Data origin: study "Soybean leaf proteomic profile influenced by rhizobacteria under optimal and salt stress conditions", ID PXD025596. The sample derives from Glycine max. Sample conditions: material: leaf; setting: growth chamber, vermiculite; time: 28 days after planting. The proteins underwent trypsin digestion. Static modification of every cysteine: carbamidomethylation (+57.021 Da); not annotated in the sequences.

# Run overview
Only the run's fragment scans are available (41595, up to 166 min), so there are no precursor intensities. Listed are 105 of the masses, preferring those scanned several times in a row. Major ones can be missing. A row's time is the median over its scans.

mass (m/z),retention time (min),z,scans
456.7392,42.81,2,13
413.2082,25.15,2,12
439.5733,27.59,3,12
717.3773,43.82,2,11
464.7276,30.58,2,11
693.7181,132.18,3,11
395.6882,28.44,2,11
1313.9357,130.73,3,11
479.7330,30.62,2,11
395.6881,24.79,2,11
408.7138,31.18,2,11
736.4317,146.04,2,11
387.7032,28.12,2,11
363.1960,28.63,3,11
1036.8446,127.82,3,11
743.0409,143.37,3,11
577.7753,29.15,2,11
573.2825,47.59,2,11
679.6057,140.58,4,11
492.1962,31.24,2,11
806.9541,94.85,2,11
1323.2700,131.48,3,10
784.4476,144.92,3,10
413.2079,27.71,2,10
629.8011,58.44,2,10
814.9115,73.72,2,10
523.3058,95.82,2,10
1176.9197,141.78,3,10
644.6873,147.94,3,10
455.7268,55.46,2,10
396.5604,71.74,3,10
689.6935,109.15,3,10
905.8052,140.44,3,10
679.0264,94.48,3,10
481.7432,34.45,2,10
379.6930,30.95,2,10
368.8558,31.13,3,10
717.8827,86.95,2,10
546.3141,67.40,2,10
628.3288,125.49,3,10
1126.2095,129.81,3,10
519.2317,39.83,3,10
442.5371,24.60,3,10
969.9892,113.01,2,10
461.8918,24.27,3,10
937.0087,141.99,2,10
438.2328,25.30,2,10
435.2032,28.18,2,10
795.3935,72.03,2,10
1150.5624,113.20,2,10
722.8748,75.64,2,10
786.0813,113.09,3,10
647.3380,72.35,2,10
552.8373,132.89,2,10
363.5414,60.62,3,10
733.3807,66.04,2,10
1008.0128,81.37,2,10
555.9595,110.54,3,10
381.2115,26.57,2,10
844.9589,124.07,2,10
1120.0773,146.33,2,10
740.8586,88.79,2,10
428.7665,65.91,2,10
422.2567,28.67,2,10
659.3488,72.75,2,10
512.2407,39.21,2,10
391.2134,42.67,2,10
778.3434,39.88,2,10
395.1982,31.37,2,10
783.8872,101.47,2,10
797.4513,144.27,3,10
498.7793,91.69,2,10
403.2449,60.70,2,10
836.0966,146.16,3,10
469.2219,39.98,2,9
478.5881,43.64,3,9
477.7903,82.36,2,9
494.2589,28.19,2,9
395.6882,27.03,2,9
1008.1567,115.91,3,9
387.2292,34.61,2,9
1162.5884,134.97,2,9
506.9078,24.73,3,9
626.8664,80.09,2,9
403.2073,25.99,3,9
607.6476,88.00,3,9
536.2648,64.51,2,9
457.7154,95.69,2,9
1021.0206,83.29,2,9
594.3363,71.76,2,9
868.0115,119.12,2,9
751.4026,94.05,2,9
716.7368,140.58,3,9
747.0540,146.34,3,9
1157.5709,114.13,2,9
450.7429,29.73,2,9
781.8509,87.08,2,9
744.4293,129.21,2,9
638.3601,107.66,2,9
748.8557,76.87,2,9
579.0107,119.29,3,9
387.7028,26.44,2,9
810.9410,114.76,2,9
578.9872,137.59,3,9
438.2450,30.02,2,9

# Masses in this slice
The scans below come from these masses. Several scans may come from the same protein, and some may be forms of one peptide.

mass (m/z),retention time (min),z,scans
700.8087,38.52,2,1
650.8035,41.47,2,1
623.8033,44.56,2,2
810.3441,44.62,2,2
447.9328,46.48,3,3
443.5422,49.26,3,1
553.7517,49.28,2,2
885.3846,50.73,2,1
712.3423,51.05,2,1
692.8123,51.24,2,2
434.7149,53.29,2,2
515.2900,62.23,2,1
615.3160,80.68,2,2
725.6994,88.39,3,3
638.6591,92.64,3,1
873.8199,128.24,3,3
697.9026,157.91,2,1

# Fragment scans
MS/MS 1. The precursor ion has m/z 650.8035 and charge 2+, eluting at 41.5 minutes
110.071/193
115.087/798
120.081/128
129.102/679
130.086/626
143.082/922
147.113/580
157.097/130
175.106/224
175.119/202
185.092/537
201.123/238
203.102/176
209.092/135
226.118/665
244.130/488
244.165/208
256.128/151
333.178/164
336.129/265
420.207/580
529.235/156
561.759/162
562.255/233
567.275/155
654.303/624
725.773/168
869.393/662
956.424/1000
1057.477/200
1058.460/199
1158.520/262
Identified fragments: 115.087 a2; 120.081 F immonium; 129.102 y1-H2O; 130.086 y1-NH3; 143.082 b2; 147.113 y1; 175.106 int. TT-CO; 185.092 int. TT-H2O; 203.102 int. TT; 226.118 b3-H2O; 244.130 b3; 333.178 y3; 420.207 y4; 529.235 y10(2+); 567.275 y5; 654.303 y6; 869.393 y8; 956.424 y9; 1057.477 y10; 1158.520 y11
Call: AATTSSQSFSADK
How sure: 0.99
Source protein: AT-hook motif nuclear-localized protein (LOC100816781, I1NCE2)

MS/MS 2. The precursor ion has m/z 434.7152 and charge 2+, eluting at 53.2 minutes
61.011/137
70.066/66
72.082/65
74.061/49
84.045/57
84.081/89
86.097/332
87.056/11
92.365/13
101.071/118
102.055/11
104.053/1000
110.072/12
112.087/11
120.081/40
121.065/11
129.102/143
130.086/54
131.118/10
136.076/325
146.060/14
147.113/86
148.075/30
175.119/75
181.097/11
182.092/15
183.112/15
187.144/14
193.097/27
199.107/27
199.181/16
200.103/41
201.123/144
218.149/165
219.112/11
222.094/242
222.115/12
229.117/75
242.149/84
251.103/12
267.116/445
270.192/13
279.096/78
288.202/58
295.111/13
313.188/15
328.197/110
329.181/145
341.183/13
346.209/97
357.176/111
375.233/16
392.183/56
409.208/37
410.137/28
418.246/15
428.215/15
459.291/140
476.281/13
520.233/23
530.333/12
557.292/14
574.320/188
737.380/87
Identified fragments: 84.045 Q-NH3 immonium; 84.081 K-NH3 immonium; 86.097 L/I immonium; 101.071 Q immonium; 104.053 M immonium; 129.102 y1-H2O; 130.086 y1-NH3; 136.076 Y immonium; 147.113 y1; 200.103 int. QA; 201.123 y2-NH3; 218.149 y2; 229.117 int. DI; 242.149 int. IQ; 251.103 int. YD-CO; 267.116 a2; 279.096 int. YD; 295.111 b2; 313.188 int. IQA; 328.197 y3-H2O; 329.181 y3-NH3; 346.209 y3; 357.176 int. DIQ; 392.183 int. YDI; 410.137 b3; 428.215 int. DIQA; 459.291 y4; 557.292 y5-NH3; 574.320 y5; 737.380 y6
Call: MYDIQAK
How sure: 0.99
Source protein: 50S ribosomal protein L23, chloroplastic (LOC100527754, C6T5B2)

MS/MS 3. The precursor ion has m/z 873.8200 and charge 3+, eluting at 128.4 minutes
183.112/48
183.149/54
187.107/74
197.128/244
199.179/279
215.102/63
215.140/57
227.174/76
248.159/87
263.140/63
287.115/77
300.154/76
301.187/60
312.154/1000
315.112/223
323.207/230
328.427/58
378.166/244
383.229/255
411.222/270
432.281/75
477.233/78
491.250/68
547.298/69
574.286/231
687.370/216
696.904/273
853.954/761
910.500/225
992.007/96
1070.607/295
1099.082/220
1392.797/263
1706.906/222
Identified fragments: 187.107 int. VD-CO; 197.128 int. PV; 199.179 a2; 215.102 int. VD; 215.140 int. IT; 227.174 b2; 248.159 y2; 263.140 int. VY; 300.154 int. IDA; 312.154 int. PVD; 315.112 int. PGC; 323.207 int. PPK; 378.166 int. DVY; 411.222 int. PVDV; 432.281 y4; 477.233 int. VDVY; 491.250 int. DVYL; 547.298 y5; 574.286 int. PVDVY; 687.370 int. PVDVYL; 696.904 y13(2+); 853.954 y16(2+); 910.500 y17(2+); 1070.607 y10; 1099.082 y20(2+); 1392.797 y13; 1706.906 y16
Call: LIPVDVYLPGCPPKPEAIIDAITK
How sure: 0.90
Source protein: NAD(P)H-quinone oxidoreductase subunit K, chloroplastic (ndhK, P31175)

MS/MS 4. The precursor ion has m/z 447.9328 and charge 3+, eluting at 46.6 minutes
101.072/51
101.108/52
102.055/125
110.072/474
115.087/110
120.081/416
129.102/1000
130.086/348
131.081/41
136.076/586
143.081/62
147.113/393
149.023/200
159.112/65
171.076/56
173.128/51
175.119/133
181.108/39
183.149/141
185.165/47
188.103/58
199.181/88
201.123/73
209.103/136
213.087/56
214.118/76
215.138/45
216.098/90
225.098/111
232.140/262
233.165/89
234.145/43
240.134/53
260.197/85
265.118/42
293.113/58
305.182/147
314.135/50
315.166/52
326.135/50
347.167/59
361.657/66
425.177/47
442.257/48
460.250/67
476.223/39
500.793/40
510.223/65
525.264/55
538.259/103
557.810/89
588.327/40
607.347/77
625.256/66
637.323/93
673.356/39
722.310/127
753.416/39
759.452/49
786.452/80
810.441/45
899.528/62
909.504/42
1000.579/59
Identified fragments: 101.108 a1; 129.102 y1-H2O; 130.086 y1-NH3; 147.113 y1; 305.182 y3; 442.257 precursor-NH3(3+); 500.793 y9(2+); 557.810 y10(2+); 607.347 y11(2+); 673.356 y6; 786.452 y7; 899.528 y8; 1000.579 y9
Call: KVNTLIRPDGTK
How sure: 0.99
Source protein: 50S ribosomal protein L23, chloroplastic (LOC100527754, C6T5B2)

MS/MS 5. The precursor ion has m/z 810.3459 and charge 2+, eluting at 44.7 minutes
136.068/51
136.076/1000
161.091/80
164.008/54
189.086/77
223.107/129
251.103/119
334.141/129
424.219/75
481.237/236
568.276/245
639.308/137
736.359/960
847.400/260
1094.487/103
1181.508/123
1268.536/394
Identified fragments: 136.076 Y immonium; 161.091 a2; 189.086 b2; 223.107 int. SY-CO; 251.103 int. SY; 334.141 b3-H2O; 424.219 y4; 481.237 y5; 568.276 y6; 639.308 y7; 736.359 y8; 847.400 y9-NH3; 1094.487 y11; 1181.508 y12; 1268.536 y13
Call: TSYSSDDQPASGGGYK
How sure: 0.99
Source protein: Uncharacterized protein (LOC100809999, I1LDG0)

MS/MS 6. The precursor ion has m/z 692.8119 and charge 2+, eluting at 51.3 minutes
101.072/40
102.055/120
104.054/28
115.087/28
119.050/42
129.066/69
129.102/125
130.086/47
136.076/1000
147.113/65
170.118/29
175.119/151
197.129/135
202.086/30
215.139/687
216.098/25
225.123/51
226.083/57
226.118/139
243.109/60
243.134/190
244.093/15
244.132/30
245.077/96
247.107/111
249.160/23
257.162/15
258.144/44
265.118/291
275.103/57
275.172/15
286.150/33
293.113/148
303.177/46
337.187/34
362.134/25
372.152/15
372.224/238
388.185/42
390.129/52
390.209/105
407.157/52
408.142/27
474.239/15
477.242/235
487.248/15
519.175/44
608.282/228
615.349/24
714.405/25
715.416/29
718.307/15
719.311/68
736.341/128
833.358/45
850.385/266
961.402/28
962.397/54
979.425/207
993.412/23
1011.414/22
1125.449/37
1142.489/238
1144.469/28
Identified fragments: 101.072 Q immonium; 102.055 a1; 104.054 M immonium; 136.076 Y immonium; 175.119 y1; 215.139 a2; 216.098 int. SQ; 225.123 b2-H2O; 226.083 int. EN-H2O; 243.109 int. NQ; 243.134 b2; 244.093 int. EN; 286.150 y2-NH3; 303.177 y2; 372.152 int. ENQ; 388.185 b3-H2O; 390.209 y3; 407.157 int. YEN; 477.242 y4; 608.282 y5; 719.311 y6-NH3; 736.341 y6; 833.358 y7-NH3; 850.385 y7; 962.397 y8-NH3; 979.425 y8; 1142.489 y9
Call: EIYENQMSSQR
How sure: 0.99
Source protein: NAD(P)H-quinone oxidoreductase subunit K, chloroplastic (ndhK, P31175)
Probably mixed in: EYDEMVKDPQK, charge 2, m/z 691.32; its peaks: 147.113 y1; 275.172 y2; 293.113 b2; 372.224 y3; 408.142 b3; 487.248 y4; 615.349 y5

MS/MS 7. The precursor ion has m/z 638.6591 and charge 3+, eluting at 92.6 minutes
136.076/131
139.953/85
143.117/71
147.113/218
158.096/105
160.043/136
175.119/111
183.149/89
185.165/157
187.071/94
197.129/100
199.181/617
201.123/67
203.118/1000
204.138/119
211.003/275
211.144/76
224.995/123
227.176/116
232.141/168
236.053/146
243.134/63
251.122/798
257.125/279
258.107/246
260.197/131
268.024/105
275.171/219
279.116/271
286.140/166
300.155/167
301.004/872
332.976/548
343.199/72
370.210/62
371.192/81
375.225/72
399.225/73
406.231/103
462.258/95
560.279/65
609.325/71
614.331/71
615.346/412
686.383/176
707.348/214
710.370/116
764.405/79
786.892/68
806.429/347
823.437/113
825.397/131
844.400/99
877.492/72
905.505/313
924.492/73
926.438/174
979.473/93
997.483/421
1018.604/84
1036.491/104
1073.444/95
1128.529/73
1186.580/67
Identified fragments: 147.113 y1; 199.181 a2; 204.138 y2; 227.176 b2; 275.171 y3; 286.140 int. IDG; 300.155 int. GLE; 399.225 b4; 615.346 y7; 686.383 y8; 710.370 b7-H2O; 786.892 y16(2+); 823.437 y9; 825.397 b8-H2O; 844.400 y17(2+); 924.492 y10; 1186.580 y12
Call: IIDGLESDFTHAPSGVAGK
How sure: 0.99
Source protein: K Homology domain-containing protein (LOC100808237, I1NCB1)

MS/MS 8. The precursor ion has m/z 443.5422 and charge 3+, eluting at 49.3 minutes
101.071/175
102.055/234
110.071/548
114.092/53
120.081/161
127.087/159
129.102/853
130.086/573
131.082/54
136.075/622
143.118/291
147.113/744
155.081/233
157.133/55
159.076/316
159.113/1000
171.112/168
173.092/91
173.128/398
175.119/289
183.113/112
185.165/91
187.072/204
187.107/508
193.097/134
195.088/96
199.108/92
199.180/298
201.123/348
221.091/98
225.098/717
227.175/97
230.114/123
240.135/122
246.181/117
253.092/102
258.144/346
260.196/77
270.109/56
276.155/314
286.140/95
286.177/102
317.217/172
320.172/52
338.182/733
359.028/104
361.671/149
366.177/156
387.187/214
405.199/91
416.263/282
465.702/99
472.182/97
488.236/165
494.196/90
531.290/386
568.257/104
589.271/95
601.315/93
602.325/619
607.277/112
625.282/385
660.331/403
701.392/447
Identified fragments: 102.055 E immonium; 110.071 H immonium; 129.102 y1-H2O; 130.086 y1-NH3; 136.075 Y immonium; 147.113 y1; 225.098 b2; 258.144 y2-H2O; 270.109 int. PDG; 276.155 y2; 320.172 b3-H2O; 338.182 b3; 361.671 y6(2+); 387.187 y3-H2O; 405.199 y3; 568.257 y4; 589.271 b6-H2O; 607.277 b6; 625.282 y5
Call: SHIPDGPGYEEK
How sure: 0.99
Source protein: N-carbamoylputrescine amidase (LOC100787298, C6TN61)

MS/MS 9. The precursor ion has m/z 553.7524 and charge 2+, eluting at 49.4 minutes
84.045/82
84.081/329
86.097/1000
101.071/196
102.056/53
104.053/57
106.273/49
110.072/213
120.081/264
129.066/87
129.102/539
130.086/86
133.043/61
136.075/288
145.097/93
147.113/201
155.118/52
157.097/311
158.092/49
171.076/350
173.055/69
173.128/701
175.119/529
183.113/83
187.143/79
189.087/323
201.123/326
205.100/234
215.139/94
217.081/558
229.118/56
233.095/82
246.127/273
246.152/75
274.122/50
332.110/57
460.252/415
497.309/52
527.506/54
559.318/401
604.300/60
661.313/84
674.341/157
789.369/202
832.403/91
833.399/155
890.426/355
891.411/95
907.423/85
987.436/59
Identified fragments: 86.097 L/I immonium; 158.092 y1-NH3; 175.119 y1; 189.087 a2; 217.081 b2; 332.110 int. DTD; 460.252 y4; 559.318 y5; 674.341 y6; 789.369 y7; 890.426 y8; 987.436 y9-H2O
Call: TDTDDVGLDR
How sure: 0.99
Source protein: S1 motif domain-containing protein (LOC100783002, I1KC60)

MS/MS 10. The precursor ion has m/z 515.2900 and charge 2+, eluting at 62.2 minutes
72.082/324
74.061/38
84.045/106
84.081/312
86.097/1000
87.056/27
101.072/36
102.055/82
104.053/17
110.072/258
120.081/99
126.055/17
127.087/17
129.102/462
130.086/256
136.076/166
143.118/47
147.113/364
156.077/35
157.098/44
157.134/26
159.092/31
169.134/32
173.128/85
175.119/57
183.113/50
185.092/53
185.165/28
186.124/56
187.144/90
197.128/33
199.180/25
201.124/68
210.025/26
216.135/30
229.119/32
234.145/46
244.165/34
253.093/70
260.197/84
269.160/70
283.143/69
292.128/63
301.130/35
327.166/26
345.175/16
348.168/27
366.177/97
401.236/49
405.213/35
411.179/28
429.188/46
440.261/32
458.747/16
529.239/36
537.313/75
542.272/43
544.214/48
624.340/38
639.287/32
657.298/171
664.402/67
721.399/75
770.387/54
Identified fragments: 84.045 Q-NH3 immonium; 84.081 K-NH3 immonium; 86.097 L/I immonium; 101.072 Q immonium; 110.072 H immonium; 129.102 y1-H2O; 130.086 y1-NH3; 136.076 Y immonium; 147.113 y1; 201.124 a2; 229.119 b2; 253.093 int. DH; 260.197 y2; 292.128 int. YQ; 301.130 int. HY; 348.168 b3-H2O; 366.177 b3; 401.236 y6(2+); 405.213 int. YQI; 429.188 int. HYQ; 458.747 y7(2+); 529.239 b4; 542.272 int. HYQI; 544.214 int. DHYQ; 639.287 b5-H2O; 657.298 b5; 664.402 y5; 770.387 b6
Call: LDHYQILK
How sure: 0.99
Source protein: 50S ribosomal protein L23, chloroplastic (LOC100527754, C6T5B2)

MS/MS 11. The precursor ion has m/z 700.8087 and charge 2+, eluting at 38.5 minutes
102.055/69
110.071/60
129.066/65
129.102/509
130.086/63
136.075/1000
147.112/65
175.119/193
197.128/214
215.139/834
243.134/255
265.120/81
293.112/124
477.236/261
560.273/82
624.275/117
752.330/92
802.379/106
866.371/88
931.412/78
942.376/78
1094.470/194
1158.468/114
Against scan 6, the neutral mass is about 15.99 Da heavier. Shared peaks include scan 6's b2, y1 and y4. Moved by the same mass: scan 6's y5 to 624.275, y6 to 752.330, y7 to 866.371, y9 to 1158.468.
Identified fragments: 102.055 a1; 136.075 Y immonium; 175.119 y1; 215.139 a2; 243.134 b2; 293.112 int. YE; 477.236 y4; 560.273 y5-CH4SO; 624.275 y5; 752.330 y6; 802.379 y7-CH4SO; 866.371 y7; 931.412 y8-CH4SO; 1158.468 y9
Call: EIYENQM[Oxidation]SSQR
How sure: 0.99
Source protein: NAD(P)H-quinone oxidoreductase subunit K, chloroplastic (ndhK, P31175)

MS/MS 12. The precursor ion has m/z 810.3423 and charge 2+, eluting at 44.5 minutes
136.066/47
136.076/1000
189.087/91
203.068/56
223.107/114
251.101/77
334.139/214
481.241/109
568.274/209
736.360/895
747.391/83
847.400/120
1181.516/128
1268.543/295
Same precursor as scan 5 and at about the same time. Shared peaks include scan 5's b2, y5, y6, y8, y12 and y13.
Identified fragments: 136.076 Y immonium; 189.087 b2; 203.068 int. SD; 223.107 int. SY-CO; 251.101 int. SY; 334.139 b3-H2O; 481.241 y5; 568.274 y6; 736.360 y8; 847.400 y9-NH3; 1181.516 y12; 1268.543 y13
Call: TSYSSDDQPASGGGYK
How sure: 0.90
Source protein: Uncharacterized protein (LOC100809999, I1LDG0)

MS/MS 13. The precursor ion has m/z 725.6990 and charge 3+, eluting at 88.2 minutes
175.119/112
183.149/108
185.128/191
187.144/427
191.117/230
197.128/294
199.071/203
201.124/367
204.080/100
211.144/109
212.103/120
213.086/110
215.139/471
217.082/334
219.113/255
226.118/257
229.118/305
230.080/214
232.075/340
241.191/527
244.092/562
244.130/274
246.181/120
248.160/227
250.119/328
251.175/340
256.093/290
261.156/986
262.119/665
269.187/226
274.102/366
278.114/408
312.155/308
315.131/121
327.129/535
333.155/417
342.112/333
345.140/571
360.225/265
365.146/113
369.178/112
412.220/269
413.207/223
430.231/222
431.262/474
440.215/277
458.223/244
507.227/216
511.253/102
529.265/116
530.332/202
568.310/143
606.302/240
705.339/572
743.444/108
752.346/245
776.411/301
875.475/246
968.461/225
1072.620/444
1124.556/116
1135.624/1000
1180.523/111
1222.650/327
Identified fragments: 244.092 b3; 244.130 y2-NH3; 256.093 int. GDT-H2O; 261.156 y2; 274.102 int. GDT; 327.129 b4-H2O; 333.155 int. AFN; 345.140 b4; 360.225 y3; 365.146 int. NYS; 430.231 a5; 431.262 y4; 440.215 b5-H2O; 458.223 b5; 511.253 b6-H2O; 529.265 b6; 530.332 y5; 568.310 y11(2+); 606.302 int. PGTHNV; 743.444 y7; 1135.624 y11; 1222.650 y12
Call: AGDTLAFNYSPGTHNVVAVNK
How sure: 0.99
Source protein: Basic blue protein (LOC100499869, C6SXK8)

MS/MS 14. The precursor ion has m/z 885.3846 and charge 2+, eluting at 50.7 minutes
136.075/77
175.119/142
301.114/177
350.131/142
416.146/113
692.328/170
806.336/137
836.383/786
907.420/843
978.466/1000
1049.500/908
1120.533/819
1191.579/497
Identified fragments: 136.075 Y immonium; 175.119 y1; 301.114 b3; 416.146 b4; 692.328 y8; 836.383 y10; 907.420 y11; 978.466 y12; 1049.500 y13; 1120.533 y14; 1191.579 y15
Call: DGQDYAAAAAGSGTASSGGR
How sure: 0.99
Source protein: Eukaryotic translation initiation factor 3 subunit C (LOC100805203, I1JQD9)

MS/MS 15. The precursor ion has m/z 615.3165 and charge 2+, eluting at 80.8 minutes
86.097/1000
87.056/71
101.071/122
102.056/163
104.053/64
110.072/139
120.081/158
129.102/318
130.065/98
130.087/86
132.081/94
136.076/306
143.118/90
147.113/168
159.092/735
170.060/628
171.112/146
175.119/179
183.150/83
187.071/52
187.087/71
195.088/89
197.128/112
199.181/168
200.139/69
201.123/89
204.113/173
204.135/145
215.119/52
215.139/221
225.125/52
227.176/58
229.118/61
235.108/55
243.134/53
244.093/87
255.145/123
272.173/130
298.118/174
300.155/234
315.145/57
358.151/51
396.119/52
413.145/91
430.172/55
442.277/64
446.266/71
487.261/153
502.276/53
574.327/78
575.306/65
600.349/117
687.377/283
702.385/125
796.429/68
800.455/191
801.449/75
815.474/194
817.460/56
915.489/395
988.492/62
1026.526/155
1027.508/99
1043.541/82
Identified fragments: 86.097 L/I immonium; 101.071 Q immonium; 159.092 W immonium; 175.119 y1; 201.123 int. LS; 229.118 int. DL; 244.093 int. QD; 255.145 y2-NH3; 272.173 y2; 298.118 b2-NH3; 315.145 b2; 413.145 b3-NH3; 430.172 b3; 487.261 y4; 600.349 y5; 687.377 y6; 800.455 y7; 915.489 y8; 1026.526 y9-NH3; 1043.541 y9
Call: WQDLSLSQPR
How sure: 0.99
Source protein: Eukaryotic translation initiation factor 3 subunit C (LOC100805203, I1JQD9)

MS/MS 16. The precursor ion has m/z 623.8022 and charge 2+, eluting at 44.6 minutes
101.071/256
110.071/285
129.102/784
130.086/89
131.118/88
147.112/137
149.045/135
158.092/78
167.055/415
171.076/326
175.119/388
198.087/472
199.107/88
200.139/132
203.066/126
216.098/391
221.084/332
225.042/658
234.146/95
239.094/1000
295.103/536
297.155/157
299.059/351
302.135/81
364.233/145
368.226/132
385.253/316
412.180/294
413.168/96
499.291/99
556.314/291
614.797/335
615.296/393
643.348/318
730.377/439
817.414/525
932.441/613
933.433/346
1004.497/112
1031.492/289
Identified fragments: 101.071 a1; 158.092 y1-NH3; 175.119 y1; 198.087 b2-H2O; 203.066 int. DS; 216.098 b2; 297.155 b3-H2O; 302.135 int. SVD; 368.226 y3-NH3; 385.253 y3; 412.180 b4-H2O; 413.168 b4-NH3; 499.291 y4; 556.314 y5; 614.797 precursor-H2O(2+); 615.296 precursor-NH3(2+); 643.348 y6; 730.377 y7; 817.414 y8; 932.441 y9; 1031.492 y10
Call: QSVDSSSGNPIR
How sure: 0.99
Source protein: AT-hook motif nuclear-localized protein (LOC100816781, I1NCE2)

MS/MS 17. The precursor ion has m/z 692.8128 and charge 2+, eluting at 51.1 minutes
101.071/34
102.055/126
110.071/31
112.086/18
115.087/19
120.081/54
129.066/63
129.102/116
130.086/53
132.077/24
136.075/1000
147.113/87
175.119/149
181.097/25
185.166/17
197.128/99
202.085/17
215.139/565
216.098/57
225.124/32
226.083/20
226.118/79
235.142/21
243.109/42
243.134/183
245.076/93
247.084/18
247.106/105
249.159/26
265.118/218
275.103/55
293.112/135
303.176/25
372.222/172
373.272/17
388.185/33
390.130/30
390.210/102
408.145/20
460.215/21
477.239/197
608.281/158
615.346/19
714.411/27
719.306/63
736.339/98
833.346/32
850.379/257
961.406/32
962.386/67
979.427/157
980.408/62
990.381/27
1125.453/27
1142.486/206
Same precursor as scan 6 and at about the same time. Recurring here: that scan's y2, y3, y4, y5, y6, y7, y8 and y9.
Identified fragments: 101.071 Q immonium; 102.055 a1; 112.086 R-NH3 immonium; 136.075 Y immonium; 175.119 y1; 215.139 a2; 216.098 int. SQ; 225.124 b2-H2O; 243.109 int. NQ; 243.134 b2; 265.118 int. YE-CO; 275.103 int. YE-H2O; 293.112 int. YE; 303.176 y2; 388.185 b3-H2O; 390.210 y3; 460.215 y4-NH3; 477.239 y4; 608.281 y5; 719.306 y6-NH3; 736.339 y6; 833.346 y7-NH3; 850.379 y7; 961.406 y8-H2O; 979.427 y8; 1125.453 y9-NH3; 1142.486 y9
Call: EIYENQMSSQR
How sure: 0.99
Source protein: NAD(P)H-quinone oxidoreductase subunit K, chloroplastic (ndhK, P31175)

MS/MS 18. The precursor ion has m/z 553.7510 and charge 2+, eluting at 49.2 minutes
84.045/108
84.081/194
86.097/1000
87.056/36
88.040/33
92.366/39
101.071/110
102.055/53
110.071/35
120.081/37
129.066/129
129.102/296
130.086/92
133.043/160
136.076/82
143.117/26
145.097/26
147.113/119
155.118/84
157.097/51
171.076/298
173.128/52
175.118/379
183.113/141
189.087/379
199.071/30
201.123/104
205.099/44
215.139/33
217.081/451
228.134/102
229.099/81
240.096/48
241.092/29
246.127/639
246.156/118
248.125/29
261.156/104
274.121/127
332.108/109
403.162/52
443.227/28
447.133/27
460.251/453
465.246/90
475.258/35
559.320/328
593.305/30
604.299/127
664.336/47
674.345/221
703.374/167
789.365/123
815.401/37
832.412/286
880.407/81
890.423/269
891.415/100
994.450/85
The same precursor as scan 9 and at about the same time. Recurring here: that scan's b2, y1, y4, y5, y6, y7 and y8.
Identified fragments: 86.097 L/I immonium; 88.040 D immonium; 129.102 int. VG-CO; 157.097 int. VG; 175.118 y1; 189.087 a2; 199.071 b2-H2O; 217.081 b2; 332.108 int. DTD; 443.227 y4-NH3; 447.133 int. DTDD; 460.251 y4; 559.320 y5; 674.345 y6; 789.365 y7; 890.423 y8
Call: TDTDDVGLDR
How sure: 0.99
Source protein: S1 motif domain-containing protein (LOC100783002, I1KC60)
Probably mixed in: INTDAQGFNK, charge 2, m/z 554.28; its peaks: 147.113 y1; 228.134 b2; 261.156 y2; 465.246 y4; 593.305 y5; 664.336 y6; 994.450 y9

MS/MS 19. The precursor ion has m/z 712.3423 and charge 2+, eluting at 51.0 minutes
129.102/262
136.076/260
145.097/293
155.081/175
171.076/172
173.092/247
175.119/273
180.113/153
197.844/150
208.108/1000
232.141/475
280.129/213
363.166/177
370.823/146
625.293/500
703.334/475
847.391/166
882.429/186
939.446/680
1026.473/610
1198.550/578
Identified fragments: 136.076 Y immonium; 145.097 int. AT-CO; 155.081 int. AT-H2O; 173.092 int. AT; 175.119 y1; 208.108 b2-H2O; 232.141 y2; 280.129 b3-NH3; 625.293 y5; 703.334 precursor-H2O(2+); 882.429 y8; 939.446 y9; 1026.473 y10; 1198.550 y12
Call: QPATSGGSITYEGR
How sure: 0.99
Source protein: AT-hook motif nuclear-localized protein (LOC100816781, I1NCE2)

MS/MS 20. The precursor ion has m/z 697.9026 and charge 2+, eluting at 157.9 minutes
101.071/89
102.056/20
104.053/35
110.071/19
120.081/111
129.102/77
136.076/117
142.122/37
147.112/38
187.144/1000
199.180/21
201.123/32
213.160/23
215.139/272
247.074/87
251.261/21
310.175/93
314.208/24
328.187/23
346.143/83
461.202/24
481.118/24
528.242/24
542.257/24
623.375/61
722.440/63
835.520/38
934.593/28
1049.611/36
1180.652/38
Identified fragments: 104.053 M immonium; 129.102 y1-H2O; 136.076 Y immonium; 147.112 y1; 187.144 a2; 201.123 int. SL; 213.160 int. VL; 215.139 b2; 247.074 int. MD; 310.175 y2; 314.208 int. SLI; 328.187 int. DVL; 346.143 int. MDV; 461.202 b4; 542.257 b5-H2O; 623.375 y5; 722.440 y6; 835.520 y7; 934.593 y8; 1049.611 y9; 1180.652 y10
Call: TIMDVLVSLIYK
How sure: 0.99
Source protein: Eukaryotic translation initiation factor 3 subunit C (LOC100805203, I1JQD9)

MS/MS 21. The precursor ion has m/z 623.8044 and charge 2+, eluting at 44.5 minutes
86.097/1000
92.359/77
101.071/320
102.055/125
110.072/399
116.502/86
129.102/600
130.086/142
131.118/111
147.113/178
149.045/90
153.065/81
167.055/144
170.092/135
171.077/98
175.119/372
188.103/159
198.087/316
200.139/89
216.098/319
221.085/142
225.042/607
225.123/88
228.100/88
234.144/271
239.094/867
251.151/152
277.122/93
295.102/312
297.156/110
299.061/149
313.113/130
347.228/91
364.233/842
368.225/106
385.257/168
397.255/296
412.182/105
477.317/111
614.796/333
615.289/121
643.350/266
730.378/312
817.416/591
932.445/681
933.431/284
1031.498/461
Same precursor as scan 16 and at about the same time. Shared peaks include scan 16's b2, y1, y3, y6, y7, y8, y9 and y10.
Identified fragments: 86.097 L/I immonium; 101.071 a1; 175.119 y1; 188.103 a2; 198.087 b2-H2O; 216.098 b2; 297.156 b3-H2O; 368.225 y3-NH3; 385.257 y3; 412.182 b4-H2O; 614.796 precursor-H2O(2+); 615.289 precursor-NH3(2+); 643.350 y6; 730.378 y7; 817.416 y8; 932.445 y9; 1031.498 y10
Call: QSVDSSSGNPIR
How sure: 0.99
Source protein: AT-hook motif nuclear-localized protein (LOC100816781, I1NCE2)

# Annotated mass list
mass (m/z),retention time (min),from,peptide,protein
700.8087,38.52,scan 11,EIYENQM[Oxidation]SSQR,ndhK
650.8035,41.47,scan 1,AATTSSQSFSADK,AT-hook motif nuclear-localized protein (I1NCE2)
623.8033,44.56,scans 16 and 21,QSVDSSSGNPIR,AT-hook motif nuclear-localized protein (I1NCE2)
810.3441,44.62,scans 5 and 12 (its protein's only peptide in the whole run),TSYSSDDQPASGGGYK,Uncharacterized protein (I1LDG0) (rests on one peptide)
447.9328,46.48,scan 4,KVNTLIRPDGTK,"50S ribosomal protein L23, chloroplastic (C6T5B2)"
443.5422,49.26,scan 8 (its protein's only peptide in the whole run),SHIPDGPGYEEK,N-carbamoylputrescine amidase (C6TN61) (rests on one peptide)
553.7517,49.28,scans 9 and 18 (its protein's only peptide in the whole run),TDTDDVGLDR,S1 motif domain-containing protein (I1KC60) (rests on one peptide)
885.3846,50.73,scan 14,DGQDYAAAAAGSGTASSGGR,Eukaryotic translation initiation factor 3 subunit C (I1JQD9)
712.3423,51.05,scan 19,QPATSGGSITYEGR,AT-hook motif nuclear-localized protein (I1NCE2)
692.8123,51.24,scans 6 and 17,EIYENQMSSQR,ndhK
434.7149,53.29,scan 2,MYDIQAK,"50S ribosomal protein L23, chloroplastic (C6T5B2)"
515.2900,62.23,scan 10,LDHYQILK,"50S ribosomal protein L23, chloroplastic (C6T5B2)"
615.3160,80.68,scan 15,WQDLSLSQPR,Eukaryotic translation initiation factor 3 subunit C (I1JQD9)
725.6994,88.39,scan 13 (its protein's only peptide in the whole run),AGDTLAFNYSPGTHNVVAVNK,Basic blue protein (C6SXK8) (rests on one peptide)
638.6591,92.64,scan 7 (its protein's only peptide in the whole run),IIDGLESDFTHAPSGVAGK,K Homology domain-containing protein (I1NCB1) (rests on one peptide)
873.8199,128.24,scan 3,LIPVDVYLPGCPPKPEAIIDAITK,ndhK
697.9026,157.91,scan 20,TIMDVLVSLIYK,Eukaryotic translation initiation factor 3 subunit C (I1JQD9)

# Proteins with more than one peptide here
- Scans 1, 16, 19 and 21: 3 peptides of AT-hook motif nuclear-localized protein (LOC100816781, I1NCE2). These scans cover residues 91-103, 177-190 and 281-292 of its 361 residues.
- Scans 2, 4 and 10: 3 peptides of 50S ribosomal protein L23, chloroplastic (LOC100527754, C6T5B2). These scans cover residues 70-77 and 115-133 of its 155 residues.
- Scans 3, 6, 11 and 17: 2 peptides of NAD(P)H-quinone oxidoreductase subunit K, chloroplastic (ndhK, P31175). These scans cover residues 129-152 and 160-170 of its 212 residues.
- Scans 14, 15 and 20: 3 peptides of Eukaryotic translation initiation factor 3 subunit C (LOC100805203, I1JQD9). These scans cover residues 490-501 and 830-859 of its 926 residues.